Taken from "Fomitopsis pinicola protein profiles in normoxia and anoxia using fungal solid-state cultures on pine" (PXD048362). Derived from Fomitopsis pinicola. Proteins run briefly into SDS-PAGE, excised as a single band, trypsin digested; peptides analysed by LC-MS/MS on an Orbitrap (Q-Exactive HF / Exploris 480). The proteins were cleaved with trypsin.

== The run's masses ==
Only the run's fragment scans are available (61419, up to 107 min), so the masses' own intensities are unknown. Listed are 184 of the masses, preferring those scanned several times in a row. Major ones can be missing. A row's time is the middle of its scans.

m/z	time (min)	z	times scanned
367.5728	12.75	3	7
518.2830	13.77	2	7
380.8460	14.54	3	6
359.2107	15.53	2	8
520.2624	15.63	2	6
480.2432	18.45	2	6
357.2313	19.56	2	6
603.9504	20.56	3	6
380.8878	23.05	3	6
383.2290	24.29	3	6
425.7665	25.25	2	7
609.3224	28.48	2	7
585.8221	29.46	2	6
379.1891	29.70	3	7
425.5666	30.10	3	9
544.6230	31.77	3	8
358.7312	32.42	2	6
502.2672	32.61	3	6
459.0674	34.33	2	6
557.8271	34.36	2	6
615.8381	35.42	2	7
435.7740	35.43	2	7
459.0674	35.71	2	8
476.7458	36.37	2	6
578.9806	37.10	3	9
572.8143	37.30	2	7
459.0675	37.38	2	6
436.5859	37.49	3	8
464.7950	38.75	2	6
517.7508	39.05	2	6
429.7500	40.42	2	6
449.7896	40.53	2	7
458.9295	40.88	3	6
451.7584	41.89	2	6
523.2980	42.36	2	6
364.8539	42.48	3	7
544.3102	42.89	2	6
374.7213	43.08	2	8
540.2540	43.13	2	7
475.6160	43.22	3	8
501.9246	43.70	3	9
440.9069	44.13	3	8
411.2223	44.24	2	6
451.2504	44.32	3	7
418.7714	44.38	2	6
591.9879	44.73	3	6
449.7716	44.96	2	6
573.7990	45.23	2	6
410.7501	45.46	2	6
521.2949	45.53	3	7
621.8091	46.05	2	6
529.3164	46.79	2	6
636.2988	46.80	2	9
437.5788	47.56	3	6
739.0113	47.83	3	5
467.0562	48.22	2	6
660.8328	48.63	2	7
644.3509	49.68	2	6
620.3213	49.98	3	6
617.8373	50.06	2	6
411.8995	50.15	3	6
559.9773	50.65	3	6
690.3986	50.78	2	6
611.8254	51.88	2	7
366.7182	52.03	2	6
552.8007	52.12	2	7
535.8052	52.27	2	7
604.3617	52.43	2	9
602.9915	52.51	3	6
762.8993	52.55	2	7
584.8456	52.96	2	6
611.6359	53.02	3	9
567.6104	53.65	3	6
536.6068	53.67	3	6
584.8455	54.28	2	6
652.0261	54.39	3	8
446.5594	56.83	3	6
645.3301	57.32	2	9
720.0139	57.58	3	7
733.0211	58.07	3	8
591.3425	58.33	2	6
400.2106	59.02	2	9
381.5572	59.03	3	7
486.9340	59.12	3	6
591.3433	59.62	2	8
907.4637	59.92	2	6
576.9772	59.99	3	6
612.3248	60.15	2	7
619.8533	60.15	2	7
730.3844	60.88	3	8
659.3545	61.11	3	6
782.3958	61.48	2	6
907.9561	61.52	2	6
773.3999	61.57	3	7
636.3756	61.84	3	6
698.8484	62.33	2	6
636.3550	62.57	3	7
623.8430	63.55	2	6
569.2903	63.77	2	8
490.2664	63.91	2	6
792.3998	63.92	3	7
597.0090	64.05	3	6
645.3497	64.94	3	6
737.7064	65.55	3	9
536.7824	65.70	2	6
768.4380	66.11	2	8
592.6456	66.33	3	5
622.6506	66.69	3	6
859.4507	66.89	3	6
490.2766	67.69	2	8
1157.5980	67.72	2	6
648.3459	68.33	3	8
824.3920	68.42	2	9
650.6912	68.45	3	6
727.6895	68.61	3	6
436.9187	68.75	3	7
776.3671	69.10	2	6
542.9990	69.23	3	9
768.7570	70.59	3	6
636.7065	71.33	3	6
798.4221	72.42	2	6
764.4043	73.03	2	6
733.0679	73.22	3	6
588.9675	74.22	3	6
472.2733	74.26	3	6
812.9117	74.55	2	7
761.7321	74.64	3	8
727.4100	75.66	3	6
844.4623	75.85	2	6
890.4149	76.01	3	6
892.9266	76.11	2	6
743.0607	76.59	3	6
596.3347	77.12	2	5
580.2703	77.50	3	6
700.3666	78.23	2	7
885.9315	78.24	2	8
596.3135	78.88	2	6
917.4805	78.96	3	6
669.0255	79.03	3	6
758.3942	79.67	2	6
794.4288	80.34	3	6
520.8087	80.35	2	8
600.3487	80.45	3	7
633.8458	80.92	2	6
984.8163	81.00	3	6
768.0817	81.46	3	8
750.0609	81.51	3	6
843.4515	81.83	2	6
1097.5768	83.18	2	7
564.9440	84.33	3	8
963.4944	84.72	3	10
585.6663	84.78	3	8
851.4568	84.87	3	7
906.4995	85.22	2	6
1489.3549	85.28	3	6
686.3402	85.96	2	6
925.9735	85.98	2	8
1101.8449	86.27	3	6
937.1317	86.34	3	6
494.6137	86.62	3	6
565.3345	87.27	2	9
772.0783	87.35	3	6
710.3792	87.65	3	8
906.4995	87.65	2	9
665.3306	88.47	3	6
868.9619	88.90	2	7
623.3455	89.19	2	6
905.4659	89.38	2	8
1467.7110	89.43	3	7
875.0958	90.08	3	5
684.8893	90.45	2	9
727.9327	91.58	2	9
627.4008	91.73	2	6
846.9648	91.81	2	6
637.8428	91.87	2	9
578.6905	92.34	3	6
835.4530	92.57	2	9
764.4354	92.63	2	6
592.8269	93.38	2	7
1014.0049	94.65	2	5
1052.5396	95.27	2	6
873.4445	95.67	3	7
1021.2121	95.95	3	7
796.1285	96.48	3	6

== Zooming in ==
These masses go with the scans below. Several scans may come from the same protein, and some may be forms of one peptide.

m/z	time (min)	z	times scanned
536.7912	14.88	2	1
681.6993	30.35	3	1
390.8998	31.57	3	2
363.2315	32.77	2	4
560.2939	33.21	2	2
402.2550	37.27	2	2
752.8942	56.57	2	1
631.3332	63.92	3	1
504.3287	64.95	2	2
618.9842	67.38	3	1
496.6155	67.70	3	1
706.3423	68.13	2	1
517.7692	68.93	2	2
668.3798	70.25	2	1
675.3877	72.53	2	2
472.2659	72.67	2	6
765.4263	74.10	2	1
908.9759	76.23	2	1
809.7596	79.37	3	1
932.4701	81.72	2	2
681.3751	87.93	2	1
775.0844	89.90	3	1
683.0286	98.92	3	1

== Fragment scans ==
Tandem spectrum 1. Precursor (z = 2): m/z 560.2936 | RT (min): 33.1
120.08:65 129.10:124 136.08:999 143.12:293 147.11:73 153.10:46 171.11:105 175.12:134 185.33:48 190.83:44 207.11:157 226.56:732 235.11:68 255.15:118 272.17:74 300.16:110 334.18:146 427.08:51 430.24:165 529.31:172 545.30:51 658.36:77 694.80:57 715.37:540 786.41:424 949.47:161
Possible identities:
1) GLYAGEVGTPR	firm, 99%
Peak annotations: 175.12 y1 +R, 272.17 y2 +P, 430.24 y4 +GT, 529.31 y5 +V, 658.36 y6 +E, 715.37 y7 +G, 786.41 y8 +A, 949.47 y9 +Y, 171.11 b2 +GL, 334.18 b3 +Y, 255.15 y2-NH3, 143.12 a2, 207.11 YA-CO internal, 235.11 YA internal, 136.08 Imm-Y

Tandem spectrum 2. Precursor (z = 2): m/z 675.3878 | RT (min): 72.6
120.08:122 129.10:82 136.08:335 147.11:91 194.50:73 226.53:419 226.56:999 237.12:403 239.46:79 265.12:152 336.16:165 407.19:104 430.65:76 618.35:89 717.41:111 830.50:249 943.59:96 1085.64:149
Possible identities:
1) TYAAILVAE(+14.02)GSLK	good, 85%
Peak annotations: 147.11 y1 +K, 618.35 y6, 717.41 y7 +V, 830.50 y8 +L, 943.59 y9 +I, 1085.64 y11 +AA, 265.12 b2 +TY, 336.16 b3 +A, 407.19 b4 +A, 129.10 y1-H2O, 237.12 a2, 136.08 Imm-Y

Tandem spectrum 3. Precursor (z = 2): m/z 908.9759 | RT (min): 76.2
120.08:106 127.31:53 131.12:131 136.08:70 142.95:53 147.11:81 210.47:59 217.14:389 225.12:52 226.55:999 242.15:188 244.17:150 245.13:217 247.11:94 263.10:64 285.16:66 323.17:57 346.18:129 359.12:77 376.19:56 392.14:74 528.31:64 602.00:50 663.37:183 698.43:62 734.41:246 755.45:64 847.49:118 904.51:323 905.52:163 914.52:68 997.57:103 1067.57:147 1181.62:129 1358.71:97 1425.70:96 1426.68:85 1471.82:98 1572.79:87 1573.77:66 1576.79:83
Possible identities:
1) LQNSYDVDAIVANVAPK	good, 90%
Peak annotations: 147.11 y1 +K, 244.17 y2 +P, 528.31 y5 +NVA, 997.57 y10, 242.15 b2 +LQ, 1573.77 b15, 225.12 b2-NH3, 136.08 Imm-Y
Further peaks fit a co-eluting peptide: MLFDENYGLASTQSLK [z=2] - 245.13 b2, 663.37 y6, 734.41 y7, 847.49 y8, 904.51 y9, 1067.57 y10, 1181.62 y11

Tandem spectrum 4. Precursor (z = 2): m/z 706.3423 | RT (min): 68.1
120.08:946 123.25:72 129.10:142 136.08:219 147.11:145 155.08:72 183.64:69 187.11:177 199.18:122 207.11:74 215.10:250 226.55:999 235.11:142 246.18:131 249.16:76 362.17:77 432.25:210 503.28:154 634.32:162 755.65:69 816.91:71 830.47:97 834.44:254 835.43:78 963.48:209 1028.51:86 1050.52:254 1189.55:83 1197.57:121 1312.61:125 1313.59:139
Possible identities:
1) VDFSESLMAGEVK	firm, 99%
Peak annotations: 147.11 y1 +K, 246.18 y2 +V, 432.25 y4 +GE, 503.28 y5 +A, 634.32 y6 +M, 834.44 y8 +SL, 963.48 y9 +E, 1050.52 y10 +S, 1197.57 y11 +F, 1312.61 y12 +D, 215.10 b2 +VD, 362.17 b3 +F, 129.10 y1-H2O, 187.11 a2, 207.11 FS-CO internal, 235.11 FS internal, 120.08 Imm-F

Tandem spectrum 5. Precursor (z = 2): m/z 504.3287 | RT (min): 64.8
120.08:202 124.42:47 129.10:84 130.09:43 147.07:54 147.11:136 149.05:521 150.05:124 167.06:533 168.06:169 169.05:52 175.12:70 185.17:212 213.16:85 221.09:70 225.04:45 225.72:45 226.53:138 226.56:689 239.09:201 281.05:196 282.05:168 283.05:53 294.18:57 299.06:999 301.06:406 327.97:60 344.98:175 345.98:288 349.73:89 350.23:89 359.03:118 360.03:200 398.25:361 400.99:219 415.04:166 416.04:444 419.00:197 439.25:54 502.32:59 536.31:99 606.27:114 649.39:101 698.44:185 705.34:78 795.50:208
Possible identities:
1) LVPPVELIK	fair, 65%
Peak annotations: 147.11 y1 +K, 502.32 y4 +ELI, 698.44 y6 +PV, 349.73 y6^2, 795.50 y7 +P, 398.25 y7^2, 213.16 b2 +LV, 129.10 y1-H2O, 130.09 y1-NH3, 185.17 a2

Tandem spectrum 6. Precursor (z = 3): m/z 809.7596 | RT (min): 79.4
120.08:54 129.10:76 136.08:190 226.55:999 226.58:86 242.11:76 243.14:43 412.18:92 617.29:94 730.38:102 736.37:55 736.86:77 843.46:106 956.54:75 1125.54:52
Possible identities:
1) (+42.01)-AQTSPDQKVQFQALLLANEQR	good, 90%
Peak annotations: 617.29 y5, 730.38 y6 +L, 843.46 y7 +L, 956.54 y8 +L, 242.11 b2 +(+42.01)-AQ, 1125.54 b10, 736.37 b13^2 +FQA, 412.18 b4-H2O, 120.08 Imm-F

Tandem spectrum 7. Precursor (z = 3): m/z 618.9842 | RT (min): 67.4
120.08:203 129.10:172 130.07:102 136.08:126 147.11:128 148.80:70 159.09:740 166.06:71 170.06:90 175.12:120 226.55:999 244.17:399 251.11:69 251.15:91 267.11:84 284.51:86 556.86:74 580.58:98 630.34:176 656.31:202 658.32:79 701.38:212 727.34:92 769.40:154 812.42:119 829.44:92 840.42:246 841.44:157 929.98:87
Possible identities:
1) LHEEFLAWQASGELPK	firm, 99%
Peak annotations: 147.11 y1 +K, 244.17 y2 +P, 630.34 y6, 701.38 y7 +A, 829.44 y8 +Q, 251.15 b2 +LH, 656.31 b5 +EEF, 769.40 b6 +L, 840.42 b7 +A, 129.10 y1-H2O, 812.42 y8-NH3, 267.11 HE internal, 120.08 Imm-F, 159.09 Imm-W

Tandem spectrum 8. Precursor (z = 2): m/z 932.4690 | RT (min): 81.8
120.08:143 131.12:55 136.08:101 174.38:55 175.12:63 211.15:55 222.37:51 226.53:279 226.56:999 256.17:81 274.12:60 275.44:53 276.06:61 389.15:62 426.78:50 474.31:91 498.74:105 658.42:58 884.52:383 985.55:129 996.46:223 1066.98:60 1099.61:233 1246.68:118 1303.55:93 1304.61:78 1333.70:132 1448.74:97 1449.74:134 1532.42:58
Possible identities:
1) AALC(+57.02)DSFNTPEALSVLR	firm, 99%
Peak annotations: 175.12 y1 +R, 474.31 y4 +SVL, 658.42 y6 +AL, 884.52 y8 +PE, 985.55 y9 +T, 1099.61 y10 +N, 1246.68 y11 +F, 1333.70 y12 +S, 1448.74 y13 +D, 256.17 b3 +AAL, 389.15 LC(+57.02)D internal, 120.08 Imm-F, 1449.74 y13 isotope

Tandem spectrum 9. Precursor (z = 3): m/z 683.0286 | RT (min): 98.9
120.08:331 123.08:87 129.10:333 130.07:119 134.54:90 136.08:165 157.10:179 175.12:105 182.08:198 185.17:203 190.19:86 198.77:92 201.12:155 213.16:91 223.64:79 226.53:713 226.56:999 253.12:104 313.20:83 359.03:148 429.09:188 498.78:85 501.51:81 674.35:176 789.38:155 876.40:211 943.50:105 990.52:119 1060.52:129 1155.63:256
Possible identities:
1) GVAAYDAILLALSDAEEVAR	good, 90%
Peak annotations: 175.12 y1 +R, 674.35 y6, 789.38 y7 +D, 876.40 y8 +S, 1060.52 y10 +AL, 157.10 b2 +GV, 129.10 a2, 136.08 Imm-Y

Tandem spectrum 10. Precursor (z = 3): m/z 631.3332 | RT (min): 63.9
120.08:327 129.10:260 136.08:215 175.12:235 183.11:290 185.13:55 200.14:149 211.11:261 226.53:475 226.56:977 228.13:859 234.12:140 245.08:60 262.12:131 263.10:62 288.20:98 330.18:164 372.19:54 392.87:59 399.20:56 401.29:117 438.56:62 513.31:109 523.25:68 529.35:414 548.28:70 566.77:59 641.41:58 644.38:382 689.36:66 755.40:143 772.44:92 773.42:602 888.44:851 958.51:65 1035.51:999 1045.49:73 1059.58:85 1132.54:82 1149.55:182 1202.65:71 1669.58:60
Possible identities:
1) INYTAQAATWMKPLQR	good, 90%
Peak annotations: 175.12 y1 +R, 513.31 y4 +PLQ, 641.41 y5 +K, 772.44 y6 +M, 958.51 y7 +W, 1059.58 y8 +T, 228.13 b2 +IN, 211.11 b2-NH3, 200.14 a2, 372.19 TAQA internal, 136.08 Imm-Y

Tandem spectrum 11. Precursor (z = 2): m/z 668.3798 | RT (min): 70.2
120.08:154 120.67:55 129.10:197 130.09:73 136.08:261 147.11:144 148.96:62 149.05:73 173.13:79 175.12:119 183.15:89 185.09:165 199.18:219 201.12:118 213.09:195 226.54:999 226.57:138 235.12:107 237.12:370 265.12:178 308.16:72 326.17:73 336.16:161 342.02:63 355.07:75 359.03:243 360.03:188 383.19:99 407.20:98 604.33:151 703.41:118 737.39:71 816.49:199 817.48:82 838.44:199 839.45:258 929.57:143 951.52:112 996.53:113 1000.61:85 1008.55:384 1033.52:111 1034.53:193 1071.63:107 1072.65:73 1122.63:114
Relative to scan 2, the neutral mass is about 14.02 Da lighter. Recurring here: that scan's b2, b3, b4 and y1. Moved by the same mass: that scan's y6 to 604.33, y8 to 816.49, y9 to 929.57.
Possible identities:
1) TYAAILVAEGSLK	firm, 99%
Peak annotations: 147.11 y1 +K, 604.33 y6, 816.49 y8 +LV, 929.57 y9 +I, 1000.61 y10 +A, 265.12 b2 +TY, 336.16 b3 +A, 407.20 b4 +A, 129.10 y1-H2O, 130.09 y1-NH3, 237.12 a2, 308.16 a3, 136.08 Imm-Y

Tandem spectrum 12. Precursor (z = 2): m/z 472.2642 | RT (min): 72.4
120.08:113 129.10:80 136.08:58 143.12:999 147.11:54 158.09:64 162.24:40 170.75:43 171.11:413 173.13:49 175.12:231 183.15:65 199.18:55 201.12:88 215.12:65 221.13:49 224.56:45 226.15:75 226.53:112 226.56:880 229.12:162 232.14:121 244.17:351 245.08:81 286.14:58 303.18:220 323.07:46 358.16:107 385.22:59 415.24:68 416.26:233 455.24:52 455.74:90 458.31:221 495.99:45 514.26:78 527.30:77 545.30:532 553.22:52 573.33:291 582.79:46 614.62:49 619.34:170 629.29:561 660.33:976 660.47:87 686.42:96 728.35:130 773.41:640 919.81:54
Possible identities:
1) GLLDELAGR	firm, 99%
Peak annotations: 175.12 y1 +R, 232.14 y2 +G, 303.18 y3 +A, 416.26 y4 +L, 545.30 y5 +E, 660.33 y6 +D, 773.41 y7 +L, 171.11 b2 +GL, 158.09 y1-NH3, 215.12 y2-NH3, 527.30 y5-H2O, 143.12 a2, 201.12 LD-CO internal, 229.12 LD internal, 245.08 DE internal, 358.16 LDE internal

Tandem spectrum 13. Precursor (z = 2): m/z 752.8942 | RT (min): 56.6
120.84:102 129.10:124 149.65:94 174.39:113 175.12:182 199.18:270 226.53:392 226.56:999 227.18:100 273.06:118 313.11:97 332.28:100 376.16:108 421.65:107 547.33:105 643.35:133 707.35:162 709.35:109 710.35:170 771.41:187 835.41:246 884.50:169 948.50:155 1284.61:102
Possible identities:
1) LLDNTIQSLGQM(+15.99)R	good, 90%
Peak annotations: 175.12 y1 +R, 707.35 y6, 835.41 y7 +Q, 948.50 y8 +I, 227.18 b2 +LL, 643.35 y6-CH4SO, 884.50 y8-CH4SO, 199.18 a2

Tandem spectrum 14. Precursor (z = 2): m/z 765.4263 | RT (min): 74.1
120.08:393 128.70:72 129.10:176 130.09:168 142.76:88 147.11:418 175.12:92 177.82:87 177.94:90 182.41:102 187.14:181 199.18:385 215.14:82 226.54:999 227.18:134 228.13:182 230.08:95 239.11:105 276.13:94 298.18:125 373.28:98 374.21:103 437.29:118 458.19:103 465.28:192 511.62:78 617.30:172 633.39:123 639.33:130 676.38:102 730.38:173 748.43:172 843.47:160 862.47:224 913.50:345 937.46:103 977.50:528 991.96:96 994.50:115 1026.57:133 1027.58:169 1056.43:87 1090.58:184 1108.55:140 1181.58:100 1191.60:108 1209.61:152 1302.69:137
Against scan 6, the neutral mass is about 897.42 Da lighter. Shared peaks include that scan's y5, y6 and y7.
Possible identities:
1) VQFQALLLANEQR	firm, 99%
Peak annotations: 175.12 y1 +R, 617.30 y5, 730.38 y6 +L, 843.47 y7 +L, 1027.58 y9 +AL, 1302.69 y11 +FQ, 228.13 b2 +VQ, 120.08 Imm-F

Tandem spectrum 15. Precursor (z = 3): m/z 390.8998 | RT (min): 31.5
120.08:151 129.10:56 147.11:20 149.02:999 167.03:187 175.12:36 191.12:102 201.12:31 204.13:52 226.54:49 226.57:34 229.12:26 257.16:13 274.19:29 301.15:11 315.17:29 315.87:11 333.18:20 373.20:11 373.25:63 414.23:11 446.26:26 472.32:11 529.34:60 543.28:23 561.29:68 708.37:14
Possible identities:
1) GKDLEVGVVVR	good, 90%
Peak annotations: 175.12 y1 +R, 274.19 y2 +V, 373.25 y3 +V, 472.32 y4 +V, 529.34 y5 +G, 301.15 b3 +GKD, 414.23 b4 +L, 543.28 b5 +E, 257.16 y2-NH3

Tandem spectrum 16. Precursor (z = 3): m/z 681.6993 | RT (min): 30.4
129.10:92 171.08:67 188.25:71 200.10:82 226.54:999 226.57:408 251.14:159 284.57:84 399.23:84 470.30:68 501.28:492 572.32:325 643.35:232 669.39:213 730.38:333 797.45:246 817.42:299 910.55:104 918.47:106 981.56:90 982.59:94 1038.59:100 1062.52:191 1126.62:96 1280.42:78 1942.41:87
Possible identities:
1) KLVEAQQLAGSTSSAAPAGTR	firm, 99%
Peak annotations: 501.28 y5, 251.14 y5^2, 572.32 y6 +A, 643.35 y7 +A, 817.42 y9 +SS, 918.47 y10 +T, 1062.52 y12 +GS, 470.30 b4, 669.39 b6 +AQ, 797.45 b7 +Q, 399.23 b7^2, 1038.59 b10 +LAG

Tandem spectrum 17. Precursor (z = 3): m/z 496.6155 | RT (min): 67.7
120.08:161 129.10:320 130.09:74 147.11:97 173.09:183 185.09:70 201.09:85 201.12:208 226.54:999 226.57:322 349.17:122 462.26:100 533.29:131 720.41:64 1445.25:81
Possible identities:
1) AETALKDILALSDK	good, 90%
Peak annotations: 147.11 y1 +K, 349.17 y3 +SD, 462.26 y4 +L, 533.29 y5 +A, 201.09 b2 +AE, 129.10 y1-H2O, 130.09 y1-NH3, 173.09 a2

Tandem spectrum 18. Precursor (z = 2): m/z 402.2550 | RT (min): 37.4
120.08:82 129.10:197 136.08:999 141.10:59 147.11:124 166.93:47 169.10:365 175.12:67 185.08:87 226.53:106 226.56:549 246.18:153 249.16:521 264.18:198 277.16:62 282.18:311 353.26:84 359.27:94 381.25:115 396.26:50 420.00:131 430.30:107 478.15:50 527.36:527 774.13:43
Possible identities:
1) LYPAIVK	firm, 99%
Peak annotations: 147.11 y1 +K, 246.18 y2 +V, 359.27 y3 +I, 430.30 y4 +A, 527.36 y5 +P, 264.18 y5^2, 277.16 b2 +LY, 129.10 y1-H2O, 249.16 a2, 141.10 PA-CO internal, 169.10 PA internal, 282.18 PAI internal, 381.25 PAIV internal, 136.08 Imm-Y

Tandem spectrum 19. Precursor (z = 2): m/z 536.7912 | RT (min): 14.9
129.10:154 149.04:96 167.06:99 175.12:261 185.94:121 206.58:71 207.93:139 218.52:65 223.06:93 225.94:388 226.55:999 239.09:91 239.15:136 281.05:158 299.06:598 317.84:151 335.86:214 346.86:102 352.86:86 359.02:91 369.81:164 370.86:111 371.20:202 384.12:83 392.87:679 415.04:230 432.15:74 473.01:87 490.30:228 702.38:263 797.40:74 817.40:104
Possible identities:
1) VRDPDTLTR	firm, 98%
Peak annotations: 175.12 y1 +R, 490.30 y4 +TLT, 702.38 y6 +PD, 817.40 y7 +D, 371.20 b3 +VRD, 239.15 b2-NH3

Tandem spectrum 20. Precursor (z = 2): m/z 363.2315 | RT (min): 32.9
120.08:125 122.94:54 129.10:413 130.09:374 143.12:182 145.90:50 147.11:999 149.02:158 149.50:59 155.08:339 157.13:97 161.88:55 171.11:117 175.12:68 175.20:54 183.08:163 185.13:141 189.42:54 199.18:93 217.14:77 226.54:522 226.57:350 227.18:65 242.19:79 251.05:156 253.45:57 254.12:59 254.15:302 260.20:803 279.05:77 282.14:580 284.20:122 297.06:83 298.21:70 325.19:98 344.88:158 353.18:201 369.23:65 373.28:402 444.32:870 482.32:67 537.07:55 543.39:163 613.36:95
Possible identities: unknown

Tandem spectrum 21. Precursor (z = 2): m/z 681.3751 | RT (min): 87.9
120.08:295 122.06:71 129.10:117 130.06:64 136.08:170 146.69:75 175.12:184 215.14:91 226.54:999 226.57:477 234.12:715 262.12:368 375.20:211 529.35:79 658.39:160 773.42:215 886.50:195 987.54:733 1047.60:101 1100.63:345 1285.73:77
Possible identities:
1) NFITIDEILQR	firm, 99%
Peak annotations: 175.12 y1 +R, 529.35 y4 +ILQ, 658.39 y5 +E, 773.42 y6 +D, 886.50 y7 +I, 987.54 y8 +T, 1100.63 y9 +I, 262.12 b2 +NF, 375.20 b3 +I, 234.12 a2, 215.14 IT internal, 120.08 Imm-F

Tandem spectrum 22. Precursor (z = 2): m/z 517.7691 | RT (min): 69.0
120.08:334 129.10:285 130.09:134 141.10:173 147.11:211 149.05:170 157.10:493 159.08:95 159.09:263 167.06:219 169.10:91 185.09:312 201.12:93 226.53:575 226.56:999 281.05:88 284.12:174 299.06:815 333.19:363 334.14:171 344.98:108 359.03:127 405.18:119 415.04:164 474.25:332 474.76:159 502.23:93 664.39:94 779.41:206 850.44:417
Possible identities:
1) SPADFALWK	firm, 99%
Peak annotations: 147.11 y1 +K, 333.19 y2 +W, 664.39 y5 +FAL, 779.41 y6 +D, 850.44 y7 +A, 474.25 y8^2 +P, 185.09 b2 +SP, 129.10 y1-H2O, 130.09 y1-NH3, 157.10 a2, 141.10 PA-CO internal, 169.10 PA internal, 284.12 PAD internal, 334.14 ADF internal, 405.18 ADFA internal, 502.23 PADFA internal, 120.08 Imm-F, 159.09 Imm-W

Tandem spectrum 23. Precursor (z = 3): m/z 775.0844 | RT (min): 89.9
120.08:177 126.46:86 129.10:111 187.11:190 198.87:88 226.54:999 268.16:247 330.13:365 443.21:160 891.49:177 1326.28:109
Possible identities:
1) DVDLVPLGIALDDQEDGKALVK	tentative, 60%
Peak annotations: 891.49 y17^2, 330.13 b3 +DVD, 443.21 b4 +L, 129.10 y1-H2O, 187.11 a2, 268.16 PLG internal

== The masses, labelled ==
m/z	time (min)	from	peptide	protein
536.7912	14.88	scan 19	VRDPDTLTR	cysteine--tRNA ligase (S8FU15)
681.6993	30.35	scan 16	KLVEAQQLAGSTSSAAPAGTR	Signal recognition particle subunit SRP68 (S8FI71)
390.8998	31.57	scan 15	GKDLEVGVVVR	cysteine--tRNA ligase (S8FU15)
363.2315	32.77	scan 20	unknown	-
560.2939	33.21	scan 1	GLYAGEVGTPR	NodB homology domain-containing protein (S8E794)
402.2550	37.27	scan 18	LYPAIVK	Signal recognition particle subunit SRP68 (S8FI71)
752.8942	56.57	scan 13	LLDNTIQSLGQM(+15.99)R	Signal recognition particle subunit SRP68 (S8FI71)
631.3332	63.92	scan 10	INYTAQAATWMKPLQR	NodB homology domain-containing protein (S8E794)
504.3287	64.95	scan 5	LVPPVELIK (uncertain)	cysteine--tRNA ligase (S8FU15), if the peptide is right
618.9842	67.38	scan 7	LHEEFLAWQASGELPK	cysteine--tRNA ligase (S8FU15)
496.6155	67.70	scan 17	AETALKDILALSDK	cysteine--tRNA ligase (S8FU15)
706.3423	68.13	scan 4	VDFSESLMAGEVK	cysteine--tRNA ligase (S8FU15)
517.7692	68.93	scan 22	SPADFALWK	cysteine--tRNA ligase (S8FU15)
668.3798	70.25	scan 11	TYAAILVAEGSLK	cysteine--tRNA ligase (S8FU15)
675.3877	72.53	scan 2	TYAAILVAE(+14.02)GSLK	cysteine--tRNA ligase (S8FU15)
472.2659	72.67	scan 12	GLLDELAGR	Signal recognition particle subunit SRP68 (S8FI71)
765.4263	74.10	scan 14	VQFQALLLANEQR	Signal recognition particle subunit SRP68 (S8FI71)
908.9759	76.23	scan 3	LQNSYDVDAIVANVAPK	Signal recognition particle subunit SRP68 (S8FI71)
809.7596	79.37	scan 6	(+42.01)-AQTSPDQKVQFQALLLANEQR	Signal recognition particle subunit SRP68 (S8FI71)
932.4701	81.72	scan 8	AALC(+57.02)DSFNTPEALSVLR	cysteine--tRNA ligase (S8FU15)
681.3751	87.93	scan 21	NFITIDEILQR	cysteine--tRNA ligase (S8FU15)
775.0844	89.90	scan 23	DVDLVPLGIALDDQEDGKALVK (uncertain)	cysteine--tRNA ligase (S8FU15), if the peptide is right
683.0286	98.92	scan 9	GVAAYDAILLALSDAEEVAR	Signal recognition particle subunit SRP68 (S8FI71)

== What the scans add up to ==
- Scans 1 and 10: 2 peptides of NodB homology domain-containing protein (FOMPIDRAFT_137494, S8E794, Fomitopsis schrenkii). These scans cover residues 35-45 and 169-184 of its 304 residues.
- Scans 2, 4, 7, 8, 11, 15, 17, 19, 21 and 22: 9 peptides of cysteine--tRNA ligase (FOMPIDRAFT_1113207, S8FU15, Fomitopsis schrenkii). These scans cover residues 185-197, 255-263, 335-343, 432-442, 461-473, 525-541, 555-565, 628-641 and 762-777 of its 777 residues. Scans 5 and 23 may belong here too.
- Scans 3, 6, 9, 12, 13, 14, 16 and 18: 8 peptides of Signal recognition particle subunit SRP68 (FOMPIDRAFT_1051844, S8FI71, Fomitopsis schrenkii). These scans cover residues 2-22, 188-196, 226-242, 335-375 and 431-450 of its 647 residues.